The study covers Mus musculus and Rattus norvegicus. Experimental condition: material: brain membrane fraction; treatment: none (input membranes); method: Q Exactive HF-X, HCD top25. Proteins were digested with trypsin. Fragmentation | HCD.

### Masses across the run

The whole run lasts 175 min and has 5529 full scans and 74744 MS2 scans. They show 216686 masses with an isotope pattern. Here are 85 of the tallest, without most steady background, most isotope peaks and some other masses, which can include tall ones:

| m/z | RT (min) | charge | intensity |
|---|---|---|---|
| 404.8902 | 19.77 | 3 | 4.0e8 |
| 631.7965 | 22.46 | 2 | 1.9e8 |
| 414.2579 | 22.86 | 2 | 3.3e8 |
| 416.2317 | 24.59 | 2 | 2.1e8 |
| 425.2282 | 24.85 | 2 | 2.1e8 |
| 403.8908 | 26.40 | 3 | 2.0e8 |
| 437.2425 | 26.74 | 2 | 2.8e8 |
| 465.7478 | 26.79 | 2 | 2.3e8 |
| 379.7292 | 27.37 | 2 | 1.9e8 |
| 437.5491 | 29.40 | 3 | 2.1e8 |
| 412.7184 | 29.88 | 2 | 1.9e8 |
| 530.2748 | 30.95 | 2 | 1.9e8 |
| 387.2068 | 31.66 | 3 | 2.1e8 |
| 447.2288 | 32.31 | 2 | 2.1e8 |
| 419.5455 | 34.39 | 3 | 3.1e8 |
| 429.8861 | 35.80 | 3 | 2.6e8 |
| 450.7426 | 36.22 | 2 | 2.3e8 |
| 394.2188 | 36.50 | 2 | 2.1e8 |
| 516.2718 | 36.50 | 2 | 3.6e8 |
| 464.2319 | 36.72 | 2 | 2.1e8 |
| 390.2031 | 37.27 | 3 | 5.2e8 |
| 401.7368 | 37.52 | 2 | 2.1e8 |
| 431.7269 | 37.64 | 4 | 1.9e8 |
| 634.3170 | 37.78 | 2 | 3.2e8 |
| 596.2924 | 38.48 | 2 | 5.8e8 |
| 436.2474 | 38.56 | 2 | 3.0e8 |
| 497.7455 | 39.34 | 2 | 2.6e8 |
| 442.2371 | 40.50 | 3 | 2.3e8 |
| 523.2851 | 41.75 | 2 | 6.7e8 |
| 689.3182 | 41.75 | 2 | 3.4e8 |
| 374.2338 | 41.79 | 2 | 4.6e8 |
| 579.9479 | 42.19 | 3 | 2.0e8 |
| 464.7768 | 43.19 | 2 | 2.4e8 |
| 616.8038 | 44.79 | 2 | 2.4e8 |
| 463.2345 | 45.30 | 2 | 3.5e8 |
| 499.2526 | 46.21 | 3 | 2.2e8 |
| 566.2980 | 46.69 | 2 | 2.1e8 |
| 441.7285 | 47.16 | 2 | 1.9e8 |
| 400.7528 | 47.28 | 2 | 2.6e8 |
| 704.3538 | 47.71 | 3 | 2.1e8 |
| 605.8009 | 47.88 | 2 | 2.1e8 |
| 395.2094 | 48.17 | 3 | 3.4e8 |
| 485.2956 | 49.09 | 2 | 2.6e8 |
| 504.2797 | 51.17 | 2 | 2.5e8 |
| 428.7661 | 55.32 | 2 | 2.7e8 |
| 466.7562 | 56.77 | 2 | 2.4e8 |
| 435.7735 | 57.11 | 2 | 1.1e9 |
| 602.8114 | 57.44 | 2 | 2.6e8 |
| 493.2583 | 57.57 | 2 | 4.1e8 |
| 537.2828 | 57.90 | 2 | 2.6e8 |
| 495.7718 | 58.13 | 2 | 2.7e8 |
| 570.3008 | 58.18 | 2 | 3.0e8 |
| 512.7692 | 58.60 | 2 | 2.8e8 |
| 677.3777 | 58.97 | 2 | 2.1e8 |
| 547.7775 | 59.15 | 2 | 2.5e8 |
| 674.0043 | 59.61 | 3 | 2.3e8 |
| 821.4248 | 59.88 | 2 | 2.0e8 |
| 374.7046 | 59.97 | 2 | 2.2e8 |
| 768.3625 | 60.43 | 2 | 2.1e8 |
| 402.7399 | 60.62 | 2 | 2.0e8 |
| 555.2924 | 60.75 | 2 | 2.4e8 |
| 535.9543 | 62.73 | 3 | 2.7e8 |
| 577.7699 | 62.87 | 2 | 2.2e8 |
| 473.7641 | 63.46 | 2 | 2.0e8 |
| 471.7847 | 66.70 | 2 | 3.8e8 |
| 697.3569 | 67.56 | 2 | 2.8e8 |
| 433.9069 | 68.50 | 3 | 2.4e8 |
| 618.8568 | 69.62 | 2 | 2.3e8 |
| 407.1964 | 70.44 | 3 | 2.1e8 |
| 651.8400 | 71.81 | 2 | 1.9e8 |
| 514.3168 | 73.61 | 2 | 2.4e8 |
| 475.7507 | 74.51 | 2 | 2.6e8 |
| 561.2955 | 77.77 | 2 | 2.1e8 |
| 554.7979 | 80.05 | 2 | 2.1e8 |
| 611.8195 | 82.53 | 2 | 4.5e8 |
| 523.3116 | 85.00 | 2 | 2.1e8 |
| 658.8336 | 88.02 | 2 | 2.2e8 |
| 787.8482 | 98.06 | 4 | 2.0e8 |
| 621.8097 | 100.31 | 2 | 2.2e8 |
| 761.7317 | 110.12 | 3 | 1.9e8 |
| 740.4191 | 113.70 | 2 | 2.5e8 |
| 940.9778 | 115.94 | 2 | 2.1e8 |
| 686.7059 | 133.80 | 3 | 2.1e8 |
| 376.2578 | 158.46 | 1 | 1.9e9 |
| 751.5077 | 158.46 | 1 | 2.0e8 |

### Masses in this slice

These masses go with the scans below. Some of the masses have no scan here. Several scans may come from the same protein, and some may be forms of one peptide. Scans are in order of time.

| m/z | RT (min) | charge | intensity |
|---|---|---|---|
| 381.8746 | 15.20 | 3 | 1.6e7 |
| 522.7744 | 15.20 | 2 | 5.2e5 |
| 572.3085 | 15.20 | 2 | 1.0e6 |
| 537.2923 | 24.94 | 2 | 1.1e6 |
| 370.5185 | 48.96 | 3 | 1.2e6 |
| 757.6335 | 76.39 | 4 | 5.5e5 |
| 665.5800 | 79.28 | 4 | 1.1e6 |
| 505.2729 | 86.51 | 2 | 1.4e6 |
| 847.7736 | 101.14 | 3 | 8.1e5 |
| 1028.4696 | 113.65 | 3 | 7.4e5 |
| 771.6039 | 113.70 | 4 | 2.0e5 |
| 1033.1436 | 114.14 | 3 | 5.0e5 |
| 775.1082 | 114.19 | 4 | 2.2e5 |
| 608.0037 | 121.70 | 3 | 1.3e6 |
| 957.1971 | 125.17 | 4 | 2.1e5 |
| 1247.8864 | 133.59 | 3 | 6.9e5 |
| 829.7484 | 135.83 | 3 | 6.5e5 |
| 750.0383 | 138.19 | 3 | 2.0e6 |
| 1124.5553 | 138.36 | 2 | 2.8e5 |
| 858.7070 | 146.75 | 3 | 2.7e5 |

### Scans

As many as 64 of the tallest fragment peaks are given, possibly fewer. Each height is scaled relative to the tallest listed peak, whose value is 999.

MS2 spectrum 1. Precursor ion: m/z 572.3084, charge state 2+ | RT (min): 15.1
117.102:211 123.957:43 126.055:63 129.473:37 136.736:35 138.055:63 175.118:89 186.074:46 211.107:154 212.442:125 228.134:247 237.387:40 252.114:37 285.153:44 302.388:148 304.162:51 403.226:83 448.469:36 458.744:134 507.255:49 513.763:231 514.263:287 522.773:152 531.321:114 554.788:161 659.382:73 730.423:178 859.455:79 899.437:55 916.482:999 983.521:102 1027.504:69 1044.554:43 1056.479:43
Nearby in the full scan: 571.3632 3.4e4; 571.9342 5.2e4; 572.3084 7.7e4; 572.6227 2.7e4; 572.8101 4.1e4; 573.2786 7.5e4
Interpretation: VQGEAQKVER
Probability: 99%
Lower-ranked matches: none found
From: IQ motif and SEC7 domain-containing protein 2 (Iqsec2, Q5DU25) (or a close relative)
Peaks accounted for:
ion	m/z
y1+	175.118
y2+	304.162
y3+	403.226
y4+	531.321
y5+	659.382
y6+	730.423
y7+	859.455
y8+	916.482
y8++	458.744
y9+	1044.554
y9++	522.773
b2+	228.134
b3+	285.153
y8-NH3+	899.437
y9-NH3+	1027.504
y9-H2O++	513.763
y9-NH3++	514.263
b2-NH3+	211.107

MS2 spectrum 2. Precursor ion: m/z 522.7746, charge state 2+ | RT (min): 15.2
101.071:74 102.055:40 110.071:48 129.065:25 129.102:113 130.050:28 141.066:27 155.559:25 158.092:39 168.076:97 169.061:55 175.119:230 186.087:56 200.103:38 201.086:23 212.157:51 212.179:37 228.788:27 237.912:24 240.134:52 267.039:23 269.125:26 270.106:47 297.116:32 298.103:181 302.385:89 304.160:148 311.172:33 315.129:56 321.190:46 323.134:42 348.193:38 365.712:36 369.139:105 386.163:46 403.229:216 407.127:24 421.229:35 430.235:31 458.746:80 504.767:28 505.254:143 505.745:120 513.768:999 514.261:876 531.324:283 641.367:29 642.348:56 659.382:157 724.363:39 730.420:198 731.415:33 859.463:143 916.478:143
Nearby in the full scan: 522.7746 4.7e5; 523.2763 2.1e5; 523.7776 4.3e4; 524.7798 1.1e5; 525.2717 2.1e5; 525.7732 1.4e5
Compared with scan 1, the neutral mass is about 99.07 Da lighter. The two peak together, so the shorter may have broken off the longer in the ion source. Shared peaks include that scan's y2+, y3+, y4+, y5+, y6+, y7+, y8+ and y8++. Moved by the same mass: scan 1's b3+ to 186.087 (b2+ here).
Interpretation: QGEAQKVER
Probability: 99%
Lower-ranked matches: none found
From: IQ motif and SEC7 domain-containing protein 2 (Iqsec2, Q5DU25) (or a close relative)
Peaks accounted for:
ion	m/z
y1+	175.119
y2+	304.160
y3+	403.229
y4+	531.324
y5+	659.382
y6+	730.420
y6++	365.712
y7+	859.463
y7++	430.235
y8+	916.478
y8++	458.746
b2+	186.087
b3+	315.129
b4+	386.163
y5-H2O+	641.367
y5-NH3+	642.348
y5-H2O++	321.190
y7-H2O++	421.229
b2-H2O+	168.076
b2-NH3+	169.061
b3-H2O+	297.116
b3-NH3+	298.103
b4-NH3+	369.139
b7-NH3+	724.363
a1+	101.071
a2+	158.092
parent-H2O++	513.768
parent-NH3++	514.261
int(AQ)	200.103
int(EA)	201.086
imm E	102.055
y6+ isotope	731.415

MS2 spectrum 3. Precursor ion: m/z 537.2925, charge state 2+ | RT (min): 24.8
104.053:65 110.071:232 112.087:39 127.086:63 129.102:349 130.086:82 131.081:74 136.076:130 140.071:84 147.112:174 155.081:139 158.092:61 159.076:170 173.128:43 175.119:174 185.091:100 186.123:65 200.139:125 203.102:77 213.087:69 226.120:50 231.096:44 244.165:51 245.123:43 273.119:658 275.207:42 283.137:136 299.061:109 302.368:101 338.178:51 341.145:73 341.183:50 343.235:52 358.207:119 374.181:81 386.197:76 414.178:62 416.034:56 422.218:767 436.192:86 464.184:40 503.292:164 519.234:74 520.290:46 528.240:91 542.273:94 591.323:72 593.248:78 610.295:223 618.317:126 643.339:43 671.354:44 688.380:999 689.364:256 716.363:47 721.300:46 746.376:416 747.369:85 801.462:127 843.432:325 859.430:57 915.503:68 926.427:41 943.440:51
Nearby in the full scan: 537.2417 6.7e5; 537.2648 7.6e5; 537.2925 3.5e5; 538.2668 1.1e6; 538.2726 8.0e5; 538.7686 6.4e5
Interpretation: TGNLPANMKK
Probability: 99%
Lower-ranked matches: none found
From: Receptor-type tyrosine-protein phosphatase alpha (Ptpra, P18052) (or a close relative)
Peaks accounted for:
ion	m/z
y1+	147.112
y2+	275.207
y4+	520.290
y5+	591.323
y6+	688.380
y7+	801.462
y8+	915.503
b2+	159.076
b3+	273.119
b4+	386.197
y1-H2O+	129.102
y1-NH3+	130.086
y6-NH3+	671.354
a2+	131.081
a3+	245.123
a4+	358.207
int(PAN)	283.137
int(NMK)	374.181
int(PANM)	414.178
int(PANMK)	542.273
imm M	104.053

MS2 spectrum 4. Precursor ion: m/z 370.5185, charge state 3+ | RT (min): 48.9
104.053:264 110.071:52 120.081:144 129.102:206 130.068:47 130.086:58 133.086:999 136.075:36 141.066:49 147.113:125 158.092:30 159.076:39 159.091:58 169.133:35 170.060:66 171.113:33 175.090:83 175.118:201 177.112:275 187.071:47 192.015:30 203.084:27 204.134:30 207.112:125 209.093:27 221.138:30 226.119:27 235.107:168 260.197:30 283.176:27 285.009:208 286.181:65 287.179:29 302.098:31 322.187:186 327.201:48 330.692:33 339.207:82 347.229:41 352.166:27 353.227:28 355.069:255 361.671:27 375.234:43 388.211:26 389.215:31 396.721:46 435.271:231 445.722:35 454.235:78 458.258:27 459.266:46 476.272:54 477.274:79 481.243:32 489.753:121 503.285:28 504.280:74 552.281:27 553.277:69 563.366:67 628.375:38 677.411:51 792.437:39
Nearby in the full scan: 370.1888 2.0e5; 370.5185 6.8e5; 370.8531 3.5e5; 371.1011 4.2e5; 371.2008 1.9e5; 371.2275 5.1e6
Interpretation: MADDNKLFR
Probability: 99%
Lower-ranked matches: none found
From: Receptor-type tyrosine-protein phosphatase alpha (Ptpra, P18052)
Peaks accounted for:
ion	m/z
y1+	175.118
y2+	322.187
y3+	435.271
y4+	563.366
y5+	677.411
y5++	339.207
y6+	792.437
y6++	396.721
y7++	454.235
y8++	489.753
b2+	203.084
y1-NH3+	158.092
y5-NH3++	330.692
y6-NH3++	388.211
y7-NH3++	445.722
y8-NH3++	481.243
a2+	175.090
int(ADD)	302.098
imm M	104.053
imm F	120.081

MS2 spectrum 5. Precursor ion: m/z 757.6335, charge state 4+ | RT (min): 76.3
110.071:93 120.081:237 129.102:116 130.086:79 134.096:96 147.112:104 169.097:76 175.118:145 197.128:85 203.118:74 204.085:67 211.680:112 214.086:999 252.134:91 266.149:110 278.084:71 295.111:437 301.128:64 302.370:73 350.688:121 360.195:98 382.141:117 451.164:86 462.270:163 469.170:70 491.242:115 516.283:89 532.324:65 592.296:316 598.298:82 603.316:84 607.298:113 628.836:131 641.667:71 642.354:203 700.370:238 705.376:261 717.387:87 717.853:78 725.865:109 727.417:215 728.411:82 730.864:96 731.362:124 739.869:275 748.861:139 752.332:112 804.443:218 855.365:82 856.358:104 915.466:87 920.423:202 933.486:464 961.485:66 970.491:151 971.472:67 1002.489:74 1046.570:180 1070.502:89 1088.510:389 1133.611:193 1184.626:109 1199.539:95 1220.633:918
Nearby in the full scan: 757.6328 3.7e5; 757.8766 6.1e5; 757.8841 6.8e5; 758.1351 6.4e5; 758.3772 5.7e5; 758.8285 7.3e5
Interpretation: HYPAPEGPAPAPPGPLPPAPNSGTGPSGVAGGR
Probability: 90%
Lower-ranked matches: none found
From: IQ motif and SEC7 domain-containing protein 2 (Iqsec2, Q5DU25)
Peaks accounted for:
ion	m/z
y1+	175.118
y4+	360.195
y6+	516.283
y7+	603.316
y8+	700.370
y8++	350.688
y11+	915.466
y12+	1002.489
y14++	607.298
y17++	739.869
y22++	970.491
b2+	301.128
b7+	752.332
b9+	920.423
b11+	1088.510
y14-H2O++	598.298
y17-H2O++	730.864
y17-NH3++	731.362
y22-H2O++	961.485
b11-H2O+	1070.502
int(PPG)	252.134
int(PAP)	266.149
int(PPGPL)	462.270
imm H	110.071
Another precursor seems to contribute: FM[Oxidation]SSIEVITSQEK/2 at m/z 757.87, with y1+ 147.112, b2+ 295.111, b3+ 382.141, b4+ 469.170, y4+ 491.242, y5+ 592.296, y6+ 705.376, y7+ 804.443, y8+ 933.486, y9+ 1046.570, y10+ 1133.611, y11+ 1220.633

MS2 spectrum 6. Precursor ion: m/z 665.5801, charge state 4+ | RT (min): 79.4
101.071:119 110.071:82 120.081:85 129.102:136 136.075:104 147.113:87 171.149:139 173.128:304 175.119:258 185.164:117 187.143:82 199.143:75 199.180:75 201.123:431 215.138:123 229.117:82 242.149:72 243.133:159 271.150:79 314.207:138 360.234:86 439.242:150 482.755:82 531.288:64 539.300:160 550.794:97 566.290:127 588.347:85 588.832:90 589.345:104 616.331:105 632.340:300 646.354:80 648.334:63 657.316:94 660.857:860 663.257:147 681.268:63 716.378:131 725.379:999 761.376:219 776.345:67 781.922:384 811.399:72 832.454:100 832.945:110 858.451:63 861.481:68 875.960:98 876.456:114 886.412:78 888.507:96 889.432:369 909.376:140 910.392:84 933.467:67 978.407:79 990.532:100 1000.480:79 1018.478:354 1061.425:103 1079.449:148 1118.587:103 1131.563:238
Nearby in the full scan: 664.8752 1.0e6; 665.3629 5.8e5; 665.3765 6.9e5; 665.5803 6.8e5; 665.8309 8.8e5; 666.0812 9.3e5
Interpretation: RNS[Phospho]VGSLDSTIEGSVISSPRPHQR
Probability: 90%
Lower-ranked matches: RNSVGS[Phospho]LDSTIEGSVISSPRPHQR - 5%
From: IQ motif and SEC7 domain-containing protein 2 (Iqsec2, Q5DU25)
Fragments explained for the leading candidate:
ion	m/z
y1+	175.119
y7++	439.242
y8++	482.755
y9++	539.300
y10++	588.832
y11++	632.340
y12++	660.857
y13++	725.379
y14++	781.922
y15++	832.454
y16++	875.960
y17++	933.467
b2+	271.150
b6+	681.268
b8+	909.376
y13-H2O++	716.378
b6-H2O+	663.257
b7-H2O+	776.345
b8-H3PO4+	811.399
b9-H2O+	978.407
b10-H2O+	1079.449
int(SL-CO)	173.128
int(TI-CO)	187.143
int(SL)	201.123
int(TI)	215.138
int(LD)	229.117
int(IE)	243.133
int(PRPHQ)	616.331
imm Q	101.071
imm H	110.071
y15++ isotope	832.945
y16++ isotope	876.456
b8+ isotope	910.392

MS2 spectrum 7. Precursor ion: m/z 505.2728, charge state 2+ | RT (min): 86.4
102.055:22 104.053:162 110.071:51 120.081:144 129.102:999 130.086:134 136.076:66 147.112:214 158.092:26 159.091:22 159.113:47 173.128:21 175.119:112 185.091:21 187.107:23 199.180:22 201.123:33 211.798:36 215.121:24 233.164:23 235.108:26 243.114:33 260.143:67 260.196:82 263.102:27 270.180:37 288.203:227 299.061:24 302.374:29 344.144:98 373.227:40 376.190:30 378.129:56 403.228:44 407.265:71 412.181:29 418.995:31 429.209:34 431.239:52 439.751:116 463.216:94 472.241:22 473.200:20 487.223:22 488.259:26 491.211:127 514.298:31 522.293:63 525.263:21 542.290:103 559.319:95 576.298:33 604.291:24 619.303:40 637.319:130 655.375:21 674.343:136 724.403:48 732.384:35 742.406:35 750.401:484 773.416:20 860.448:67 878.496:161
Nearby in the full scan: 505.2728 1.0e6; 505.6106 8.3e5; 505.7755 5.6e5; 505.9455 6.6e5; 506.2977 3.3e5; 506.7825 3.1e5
Interpretation: MKLDDFIK
Probability: 99%
Lower-ranked matches: none found
From: IQ motif and SEC7 domain-containing protein 2 (Iqsec2, Q5DU25)
Peaks accounted for:
ion	m/z
y1+	147.112
y2+	260.196
y3+	407.265
y4+	522.293
y5+	637.319
y6+	750.401
y7+	878.496
y7++	439.751
b2+	260.143
b3+	373.227
y1-H2O+	129.102
y1-NH3+	130.086
y5-H2O+	619.303
y7-NH3++	431.239
b2-NH3+	243.114
int(LDD)	344.144
int(DFI)	376.190
int(DDF)	378.129
int(KLDD)	472.241
int(LDDF)	491.211
imm M	104.053
imm F	120.081

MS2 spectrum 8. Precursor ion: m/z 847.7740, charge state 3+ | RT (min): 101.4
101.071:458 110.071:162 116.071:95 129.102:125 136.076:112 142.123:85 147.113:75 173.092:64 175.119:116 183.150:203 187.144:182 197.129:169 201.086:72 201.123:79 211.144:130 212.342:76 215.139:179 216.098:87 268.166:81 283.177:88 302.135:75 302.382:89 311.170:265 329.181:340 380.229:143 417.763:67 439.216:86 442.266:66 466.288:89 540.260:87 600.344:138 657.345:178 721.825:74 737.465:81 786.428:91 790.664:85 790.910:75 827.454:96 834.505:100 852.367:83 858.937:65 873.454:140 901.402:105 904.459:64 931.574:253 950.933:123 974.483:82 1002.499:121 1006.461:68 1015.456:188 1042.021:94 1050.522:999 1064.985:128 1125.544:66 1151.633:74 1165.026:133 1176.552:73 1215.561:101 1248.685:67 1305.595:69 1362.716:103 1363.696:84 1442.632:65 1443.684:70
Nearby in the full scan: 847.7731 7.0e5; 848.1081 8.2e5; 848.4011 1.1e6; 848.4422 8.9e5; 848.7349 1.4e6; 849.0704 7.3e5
Interpretation: LSQLPPTSSHMGGPPAGVGLPWAQR
Probability: 90%
Lower-ranked matches: none found
From: IQ motif and SEC7 domain-containing protein 2 (Iqsec2, Q5DU25)
Peaks accounted for:
ion	m/z
y1+	175.119
y5+	657.345
y7+	827.454
y11+	1151.633
y12+	1248.685
y14+	1362.716
y21++	1050.522
b2+	201.123
b3+	329.181
b4+	442.266
y21-NH3++	1042.021
b3-H2O+	311.170
int(GLP)	268.166
imm Q	101.071
imm H	110.071
Another precursor seems to contribute: ITAEVEVVEMHESDISAYTYEK/3 at m/z 848.40, with y1+ 147.113, b2+ 215.139, y3+ 439.216, y4+ 540.260, y8+ 974.483, y10+ 1176.552, y11+ 1305.595, y12+ 1442.632

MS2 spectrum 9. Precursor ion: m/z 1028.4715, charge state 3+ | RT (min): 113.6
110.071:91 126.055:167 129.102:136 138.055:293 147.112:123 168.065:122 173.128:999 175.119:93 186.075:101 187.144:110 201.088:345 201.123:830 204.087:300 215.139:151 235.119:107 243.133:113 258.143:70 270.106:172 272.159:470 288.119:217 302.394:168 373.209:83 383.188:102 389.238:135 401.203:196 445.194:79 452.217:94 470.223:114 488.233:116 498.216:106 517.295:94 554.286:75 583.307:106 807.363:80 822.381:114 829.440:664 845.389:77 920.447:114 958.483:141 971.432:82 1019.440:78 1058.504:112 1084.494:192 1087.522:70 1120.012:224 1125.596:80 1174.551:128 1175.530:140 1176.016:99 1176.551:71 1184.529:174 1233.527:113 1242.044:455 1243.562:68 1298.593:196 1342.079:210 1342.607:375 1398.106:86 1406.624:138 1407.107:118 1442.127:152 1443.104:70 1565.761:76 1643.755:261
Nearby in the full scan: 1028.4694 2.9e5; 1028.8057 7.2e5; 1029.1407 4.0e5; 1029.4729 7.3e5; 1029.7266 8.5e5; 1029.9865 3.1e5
Interpretation: SLAESIDEALNC[Carbamidomethyl]HPSGPMSEEPGSAQLEK
Probability: 99%
Lower-ranked matches: none found
From: IQ motif and SEC7 domain-containing protein 2 (Iqsec2, Q5DU25)
Peaks accounted for:
ion	m/z
y1+	147.112
y3+	389.238
y4+	517.295
y8+	829.440
y9+	958.483
y10+	1087.522
y11+	1174.551
y16+	1643.755
y16++	822.381
y20++	1084.494
y21++	1120.012
y22++	1184.529
y23++	1242.044
y24++	1298.593
y25++	1342.079
y26++	1406.624
y27++	1442.127
b2+	201.123
b3+	272.159
b4+	401.203
b5+	488.233
b8+	845.389
y1-H2O+	129.102
y2-H2O+	258.143
y19-NH3++	1019.440
y22-H2O++	1175.530
y22-NH3++	1176.016
y23-NH3++	1233.527
y26-NH3++	1398.106
b4-H2O+	383.188
b5-H2O+	470.223
b6-H2O+	583.307
a2+	173.128
a4+	373.209
int(AE)	201.088
int(LE-CO)	215.139
int(HP)	235.119
int(LE)	243.133
int(AES-H2O)	270.106
int(AES)	288.119
int(ESID)	445.194
int(PGSAQL)	554.286
imm H	110.071
y26++ isotope	1407.107

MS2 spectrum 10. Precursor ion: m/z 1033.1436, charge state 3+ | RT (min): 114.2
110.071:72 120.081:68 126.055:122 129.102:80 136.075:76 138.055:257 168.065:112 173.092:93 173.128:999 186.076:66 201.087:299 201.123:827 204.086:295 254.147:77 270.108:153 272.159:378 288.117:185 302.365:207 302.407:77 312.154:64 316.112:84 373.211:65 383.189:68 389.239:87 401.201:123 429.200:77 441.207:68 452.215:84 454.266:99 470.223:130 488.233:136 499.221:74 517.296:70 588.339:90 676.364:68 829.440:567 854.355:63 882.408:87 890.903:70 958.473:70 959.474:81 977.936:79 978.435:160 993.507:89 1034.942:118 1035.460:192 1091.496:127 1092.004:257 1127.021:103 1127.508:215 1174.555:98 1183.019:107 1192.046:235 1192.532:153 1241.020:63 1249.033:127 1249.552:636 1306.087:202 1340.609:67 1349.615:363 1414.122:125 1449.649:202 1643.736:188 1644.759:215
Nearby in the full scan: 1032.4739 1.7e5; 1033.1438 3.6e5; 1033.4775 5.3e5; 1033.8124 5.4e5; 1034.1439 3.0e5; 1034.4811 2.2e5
Relative to scan 9, this peptide measures about 14.02 Da heavier. Shared peaks include scan 9's b4+, b5+, y3+, y4+, y8+, y9+, y11+ and y16+. Shifted by that mass, divided by the ion's charge: scan 9's y20++ to 1091.496, y21++ to 1127.021, y23++ to 1249.033.
Interpretation: SLAESIDEALNC[Propionamide]HPSGPMSEEPGSAQLEK
Probability: 90%
Lower-ranked matches: none found
From: IQ motif and SEC7 domain-containing protein 2 (Iqsec2, Q5DU25)
Peaks accounted for:
ion	m/z
y3+	389.239
y4+	517.296
y5+	588.339
y8+	829.440
y9+	958.473
y11+	1174.555
y16+	1643.736
y17++	890.903
y18++	977.936
y19++	1034.942
y20++	1091.496
y21++	1127.021
y23++	1249.033
b2+	201.123
b3+	272.159
b4+	401.201
b5+	488.233
y1-H2O+	129.102
y17-NH3++	882.408
y22-NH3++	1183.019
y25-NH3++	1340.609
b3-H2O+	254.147
b4-H2O+	383.189
b5-H2O+	470.223
a2+	173.128
a4+	373.211
int(AE-CO)	173.092
int(AE)	201.087
int(AES-H2O)	270.108
int(AES)	288.117
int(DEA)	316.112
int(IDEA)	429.200
int(PGSAQ)	441.207
imm H	110.071
y9+ isotope	959.474
y18++ isotope	978.435
y19++ isotope	1035.460
y20++ isotope	1092.004
y21++ isotope	1127.508
y16+ isotope	1644.759

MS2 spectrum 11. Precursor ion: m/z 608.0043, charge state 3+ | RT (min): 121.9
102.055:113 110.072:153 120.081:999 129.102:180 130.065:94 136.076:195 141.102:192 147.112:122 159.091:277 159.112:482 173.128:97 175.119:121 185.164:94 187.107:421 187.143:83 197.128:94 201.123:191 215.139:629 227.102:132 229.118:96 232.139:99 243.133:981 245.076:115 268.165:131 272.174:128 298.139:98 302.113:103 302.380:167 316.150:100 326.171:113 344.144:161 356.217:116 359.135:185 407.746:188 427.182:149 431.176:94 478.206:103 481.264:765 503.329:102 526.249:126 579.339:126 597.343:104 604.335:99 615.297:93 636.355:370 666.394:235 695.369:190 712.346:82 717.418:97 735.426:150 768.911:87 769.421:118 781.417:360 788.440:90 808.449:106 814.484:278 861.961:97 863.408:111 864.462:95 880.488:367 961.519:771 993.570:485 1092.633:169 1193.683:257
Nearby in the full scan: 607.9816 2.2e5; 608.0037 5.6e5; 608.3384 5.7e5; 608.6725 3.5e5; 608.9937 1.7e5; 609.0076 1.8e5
Interpretation: VSVEDVTVLVDYTVRK
Probability: 99%
Lower-ranked matches: none found
From: Receptor-type tyrosine-protein phosphatase alpha (Ptpra, P18052)
Peaks accounted for:
ion	m/z
y1+	147.112
y4+	503.329
y5+	666.394
y6+	781.417
y7+	880.488
y8+	993.570
y9+	1092.633
y10+	1193.683
y10++	597.343
y13++	768.911
y15++	861.961
b2+	187.107
y1-H2O+	129.102
b3-H2O+	268.165
b7-H2O+	712.346
a2+	159.112
int(SVE-H2O)	298.139
int(SVE)	316.150
int(VED)	344.144
int(SVED)	431.176
imm E	102.055
imm Y	136.076
y13++ isotope	769.421

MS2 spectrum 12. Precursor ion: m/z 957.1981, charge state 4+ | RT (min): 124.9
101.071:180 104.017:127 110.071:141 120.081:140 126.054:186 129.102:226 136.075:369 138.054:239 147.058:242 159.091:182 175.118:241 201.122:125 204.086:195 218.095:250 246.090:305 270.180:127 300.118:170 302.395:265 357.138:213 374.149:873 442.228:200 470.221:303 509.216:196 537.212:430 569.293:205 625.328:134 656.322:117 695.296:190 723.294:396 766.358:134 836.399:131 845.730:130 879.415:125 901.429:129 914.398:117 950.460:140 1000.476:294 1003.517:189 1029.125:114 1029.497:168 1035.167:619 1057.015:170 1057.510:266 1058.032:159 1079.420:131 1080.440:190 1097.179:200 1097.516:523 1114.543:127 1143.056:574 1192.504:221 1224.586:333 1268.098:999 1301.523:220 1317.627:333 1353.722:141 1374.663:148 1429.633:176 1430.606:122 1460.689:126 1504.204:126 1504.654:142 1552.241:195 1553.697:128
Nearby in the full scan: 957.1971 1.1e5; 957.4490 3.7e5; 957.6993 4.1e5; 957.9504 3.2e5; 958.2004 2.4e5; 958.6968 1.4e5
Interpretation: C[Propionamide]AQYWPSDGLVSYGDITVELKKEEEC[Carbamidomethyl]ESYTVR
Probability: 75%
Lower-ranked matches: another sequence or form - 25%
From: Receptor-type tyrosine-protein phosphatase alpha (Ptpra, P18052), if the peptide is right
Peaks accounted for:
ion	m/z
y1+	175.118
y5+	625.328
y7+	914.398
y10+	1301.523
y11+	1429.633
y16++	1000.476
y17++	1057.015
y18++	1114.543
y19++	1143.056
y20++	1224.586
y21++	1268.098
y21+++	845.730
y22++	1317.627
y27++	1552.241
y27+++	1035.167
y28+++	1097.179
b2+	246.090
b3+	374.149
b4+	537.212
b5+	723.294
b9+	1079.420
b10+	1192.504
a1+	147.058
a2+	218.095
a4+	509.216
a5+	695.296
int(TV)	201.122
int(GLV)	270.180
int(PSD)	300.118
int(PSDG)	357.138
int(PSDGL)	470.221
int(PSDGLV)	569.293
imm Q	101.071
imm Y	136.075
imm W	159.091
y17++ isotope	1057.510
y28+++ isotope	1097.516

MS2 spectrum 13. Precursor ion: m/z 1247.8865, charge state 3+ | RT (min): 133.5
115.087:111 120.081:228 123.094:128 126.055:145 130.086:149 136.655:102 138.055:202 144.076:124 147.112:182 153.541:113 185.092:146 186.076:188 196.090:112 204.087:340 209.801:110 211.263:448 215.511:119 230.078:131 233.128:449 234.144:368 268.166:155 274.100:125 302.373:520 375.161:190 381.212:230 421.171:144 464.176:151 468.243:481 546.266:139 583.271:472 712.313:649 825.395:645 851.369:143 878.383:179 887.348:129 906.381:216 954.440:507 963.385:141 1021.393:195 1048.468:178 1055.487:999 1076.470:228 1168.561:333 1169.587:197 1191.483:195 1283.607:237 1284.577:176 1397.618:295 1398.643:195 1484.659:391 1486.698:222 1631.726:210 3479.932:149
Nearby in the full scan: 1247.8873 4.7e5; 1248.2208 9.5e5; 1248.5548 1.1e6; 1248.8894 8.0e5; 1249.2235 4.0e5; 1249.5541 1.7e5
Interpretation: GLPYGGSC[Carbamidomethyl]GGGIDGGGSSVTTSGEFSNDITELEDSFSK
Probability: 99%
Lower-ranked matches: none found
From: IQ motif and SEC7 domain-containing protein 2 (Iqsec2, Q5DU25)
Peaks accounted for:
ion	m/z
y1+	147.112
y2+	234.144
y3+	381.212
y4+	468.243
y5+	583.271
y6+	712.313
y7+	825.395
y8+	954.440
y9+	1055.487
y10+	1168.561
y11+	1283.607
y12+	1397.618
y13+	1484.659
y14+	1631.726
b3+	268.166
b10+	906.381
b11+	963.385
b12+	1076.470
b13+	1191.483
y1-NH3+	130.086
a10+	878.383
int(ND)	230.078
int(SGE)	274.100
int(PYGG)	375.161
int(SGEF)	421.171
int(FSND)	464.176
imm F	120.081
y12+ isotope	1398.643

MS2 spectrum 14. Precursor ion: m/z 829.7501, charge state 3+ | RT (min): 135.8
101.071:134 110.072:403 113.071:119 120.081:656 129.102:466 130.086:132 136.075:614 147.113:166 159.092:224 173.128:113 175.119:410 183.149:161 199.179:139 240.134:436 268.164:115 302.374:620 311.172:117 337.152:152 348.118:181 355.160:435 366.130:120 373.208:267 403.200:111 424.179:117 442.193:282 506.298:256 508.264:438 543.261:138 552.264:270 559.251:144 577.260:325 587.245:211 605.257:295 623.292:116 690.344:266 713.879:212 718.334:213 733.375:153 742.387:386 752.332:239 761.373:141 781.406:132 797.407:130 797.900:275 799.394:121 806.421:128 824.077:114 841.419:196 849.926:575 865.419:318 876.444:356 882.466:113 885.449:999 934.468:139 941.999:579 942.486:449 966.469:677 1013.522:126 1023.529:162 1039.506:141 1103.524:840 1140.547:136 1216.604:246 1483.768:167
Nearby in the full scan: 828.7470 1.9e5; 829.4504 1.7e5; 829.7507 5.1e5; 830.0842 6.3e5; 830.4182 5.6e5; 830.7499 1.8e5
Interpretation: [Gln->pyro-Glu]-QKDSYIASQGPLLHTIEDFWR
Probability: 99%
Lower-ranked matches: none found
From: Receptor-type tyrosine-protein phosphatase alpha (Ptpra, P18052)
Peaks accounted for:
ion	m/z
y1+	175.119
y3+	508.264
y4+	623.292
y5+	752.332
y6+	865.419
y7+	966.469
y8+	1103.524
y8++	552.264
y9+	1216.604
y11++	713.879
y12+	1483.768
y12++	742.387
y13++	806.421
y14++	849.926
y15++	885.449
y16++	941.999
y17++	1023.529
b2+	240.134
b3+	355.160
b4+	442.193
b5+	605.257
b6+	718.334
b14++	761.373
y8-H2O++	543.261
y12-H2O++	733.375
y13-H2O++	797.407
y13-NH3++	797.900
y14-NH3++	841.419
b3-H2O+	337.152
b4-H2O+	424.179
b5-H2O+	587.245
b11-H2O+	1140.547
a5+	577.260
a6+	690.344
parent-NH3+++	824.077
int(GPL)	268.164
int(DSY-H2O)	348.118
int(DSY)	366.130
imm Q	101.071
imm H	110.072
imm F	120.081
imm Y	136.075
imm W	159.092
y16++ isotope	942.486

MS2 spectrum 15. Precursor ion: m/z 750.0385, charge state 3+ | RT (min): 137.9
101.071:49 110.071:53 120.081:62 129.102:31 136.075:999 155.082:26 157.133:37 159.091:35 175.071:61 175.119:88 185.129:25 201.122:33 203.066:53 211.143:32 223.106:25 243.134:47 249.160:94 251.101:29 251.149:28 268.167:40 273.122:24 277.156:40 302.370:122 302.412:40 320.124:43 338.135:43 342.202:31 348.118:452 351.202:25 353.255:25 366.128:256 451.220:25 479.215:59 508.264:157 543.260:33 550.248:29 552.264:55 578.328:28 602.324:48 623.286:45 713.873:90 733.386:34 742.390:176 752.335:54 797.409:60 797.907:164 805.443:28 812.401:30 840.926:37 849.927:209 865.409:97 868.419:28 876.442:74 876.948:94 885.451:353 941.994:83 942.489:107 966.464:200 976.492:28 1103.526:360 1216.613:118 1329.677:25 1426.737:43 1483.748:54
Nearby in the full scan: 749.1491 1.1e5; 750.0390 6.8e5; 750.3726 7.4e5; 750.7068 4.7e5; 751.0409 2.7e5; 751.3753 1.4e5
Against scan 14, the neutral mass is about 239.13 Da lighter. Shared peaks include scan 14's y8++, y9+, y11++, y12+, y12++, y14++, y15++ and y16++. Moved by the same mass: scan 14's b5+ to 366.128 (b3+ here).
Interpretation: DSYIASQGPLLHTIEDFWR
Probability: 99%
Lower-ranked matches: none found
From: Receptor-type tyrosine-protein phosphatase alpha (Ptpra, P18052)
Peaks accounted for:
ion	m/z
y1+	175.119
y3+	508.264
y4+	623.286
y5+	752.335
y6+	865.409
y7+	966.464
y8+	1103.526
y8++	552.264
y9+	1216.613
y10+	1329.677
y11+	1426.737
y11++	713.873
y12+	1483.748
y12++	742.390
y14++	849.927
y15++	885.451
y16++	941.994
b2+	203.066
b3+	366.128
b4+	479.215
b5+	550.248
y8-H2O++	543.260
y12-H2O++	733.386
y13-H2O++	797.409
y13-NH3++	797.907
y14-H2O++	840.926
y15-H2O++	876.442
y15-NH3++	876.948
b3-H2O+	348.118
a2+	175.071
a3+	338.135
a4+	451.220
int(GP)	155.082
int(IA-CO)	157.133
int(IA)	185.129
int(PL)	211.143
int(SY-CO)	223.106
int(IE)	243.134
int(YI-CO)	249.160
int(SY)	251.101
int(LH)	251.149
int(GPL)	268.167
int(SQG)	273.122
int(YI)	277.156
imm Q	101.071
imm H	110.071
imm F	120.081
imm Y	136.075
imm W	159.091
y16++ isotope	942.489

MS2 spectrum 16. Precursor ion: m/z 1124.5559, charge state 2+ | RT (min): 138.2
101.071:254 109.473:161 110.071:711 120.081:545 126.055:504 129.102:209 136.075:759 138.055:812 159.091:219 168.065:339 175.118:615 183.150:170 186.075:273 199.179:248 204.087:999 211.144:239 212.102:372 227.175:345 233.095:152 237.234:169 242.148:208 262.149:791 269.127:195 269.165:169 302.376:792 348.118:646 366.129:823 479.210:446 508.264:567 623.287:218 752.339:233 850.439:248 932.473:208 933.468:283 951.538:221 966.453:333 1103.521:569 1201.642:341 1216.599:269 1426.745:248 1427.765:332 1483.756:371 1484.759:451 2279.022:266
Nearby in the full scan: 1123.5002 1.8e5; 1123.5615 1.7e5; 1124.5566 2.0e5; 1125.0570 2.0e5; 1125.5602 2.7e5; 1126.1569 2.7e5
The same neutral mass as scan 15, in a different charge state and at about the same time. Recurring here: scan 15's y3+, y4+, y5+, y7+, y8+, y9+, y11+ and y12+.
Interpretation: DSYIASQGPLLHTIEDFWR
Probability: 99%
Lower-ranked matches: none found
From: Receptor-type tyrosine-protein phosphatase alpha (Ptpra, P18052)
Peaks accounted for:
ion	m/z
y1+	175.118
y3+	508.264
y4+	623.287
y5+	752.339
y7+	966.453
y8+	1103.521
y9+	1216.599
y11+	1426.745
y12+	1483.756
b3+	366.129
b4+	479.210
y16-NH3++	933.468
b3-H2O+	348.118
int(PL-CO)	183.150
int(LL-CO)	199.179
int(PL)	211.144
int(LL)	227.175
imm Q	101.071
imm H	110.071
imm F	120.081
imm Y	136.075
imm W	159.091
y11+ isotope	1427.765
y12+ isotope	1484.759

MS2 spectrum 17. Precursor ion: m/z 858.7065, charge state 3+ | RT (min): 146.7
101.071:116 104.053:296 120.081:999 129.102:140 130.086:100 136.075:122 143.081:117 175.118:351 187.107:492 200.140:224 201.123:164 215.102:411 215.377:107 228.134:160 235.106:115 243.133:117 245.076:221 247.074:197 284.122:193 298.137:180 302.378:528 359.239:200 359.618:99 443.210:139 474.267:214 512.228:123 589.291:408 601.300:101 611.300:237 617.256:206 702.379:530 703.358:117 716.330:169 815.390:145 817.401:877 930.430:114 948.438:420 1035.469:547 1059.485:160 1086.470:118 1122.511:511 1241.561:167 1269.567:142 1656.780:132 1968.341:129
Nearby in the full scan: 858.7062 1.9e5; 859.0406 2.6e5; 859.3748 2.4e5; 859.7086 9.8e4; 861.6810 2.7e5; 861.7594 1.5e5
Interpretation: unknown

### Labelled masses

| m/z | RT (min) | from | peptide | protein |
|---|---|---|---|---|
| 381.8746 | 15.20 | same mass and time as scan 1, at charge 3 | VQGEAQKVER | Iqsec2 (or a close relative) |
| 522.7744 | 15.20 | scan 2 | QGEAQKVER | Iqsec2 (or a close relative) |
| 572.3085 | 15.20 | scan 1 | VQGEAQKVER | Iqsec2 (or a close relative) |
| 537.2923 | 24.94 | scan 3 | TGNLPANMKK | Ptpra (or a close relative) |
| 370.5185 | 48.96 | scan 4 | MADDNKLFR | Ptpra |
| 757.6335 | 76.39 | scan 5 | HYPAPEGPAPAPPGPLPPAPNSGTGPSGVAGGR | Iqsec2 |
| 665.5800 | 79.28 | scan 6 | RNS[Phospho]VGSLDSTIEGSVISSPRPHQR (site uncertain) | Iqsec2 |
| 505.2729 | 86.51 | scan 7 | MKLDDFIK | Iqsec2 |
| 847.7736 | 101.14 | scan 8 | LSQLPPTSSHMGGPPAGVGLPWAQR | Iqsec2 |
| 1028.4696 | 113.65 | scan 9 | SLAESIDEALNC[Carbamidomethyl]HPSGPMSEEPGSAQLEK | Iqsec2 |
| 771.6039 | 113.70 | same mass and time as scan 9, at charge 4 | SLAESIDEALNC[Carbamidomethyl]HPSGPMSEEPGSAQLEK | Iqsec2 |
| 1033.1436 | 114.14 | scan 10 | SLAESIDEALNC[Propionamide]HPSGPMSEEPGSAQLEK | Iqsec2 |
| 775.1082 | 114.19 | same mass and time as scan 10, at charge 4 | SLAESIDEALNC[Propionamide]HPSGPMSEEPGSAQLEK | Iqsec2 |
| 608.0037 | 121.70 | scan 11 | VSVEDVTVLVDYTVRK | Ptpra |
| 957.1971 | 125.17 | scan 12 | C[Propionamide]AQYWPSDGLVSYGDITVELKKEEEC[Carbamidomethyl]ESYTVR (uncertain) | Ptpra, if the peptide is right |
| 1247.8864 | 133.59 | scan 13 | GLPYGGSC[Carbamidomethyl]GGGIDGGGSSVTTSGEFSNDITELEDSFSK | Iqsec2 |
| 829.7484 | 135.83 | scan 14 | [Gln->pyro-Glu]-QKDSYIASQGPLLHTIEDFWR | Ptpra |
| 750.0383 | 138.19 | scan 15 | DSYIASQGPLLHTIEDFWR | Ptpra |
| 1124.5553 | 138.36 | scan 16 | DSYIASQGPLLHTIEDFWR | Ptpra |
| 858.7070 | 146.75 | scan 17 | unlabelled | - |

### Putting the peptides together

- Scans 1, 2, 5, 6, 7, 8, 9, 10 and 13: 8 peptides of IQ motif and SEC7 domain-containing protein 2 (Iqsec2, Q5DU25). These scans cover residues 261-285, 419-456, 460-488, 637-669, 836-845, 896-903 and 1146-1169 of its 1478 residues. 2 of the peptides could also come from a close relative.
- Scans 3, 4, 11, 14, 15 and 16: 5 peptides of Receptor-type tyrosine-protein phosphatase alpha (Ptpra, P18052). These scans cover residues 225-233, 394-409, 579-588 and 626-646 of its 829 residues. 1 of the peptides could also come from a close relative. Scan 12 may belong here too.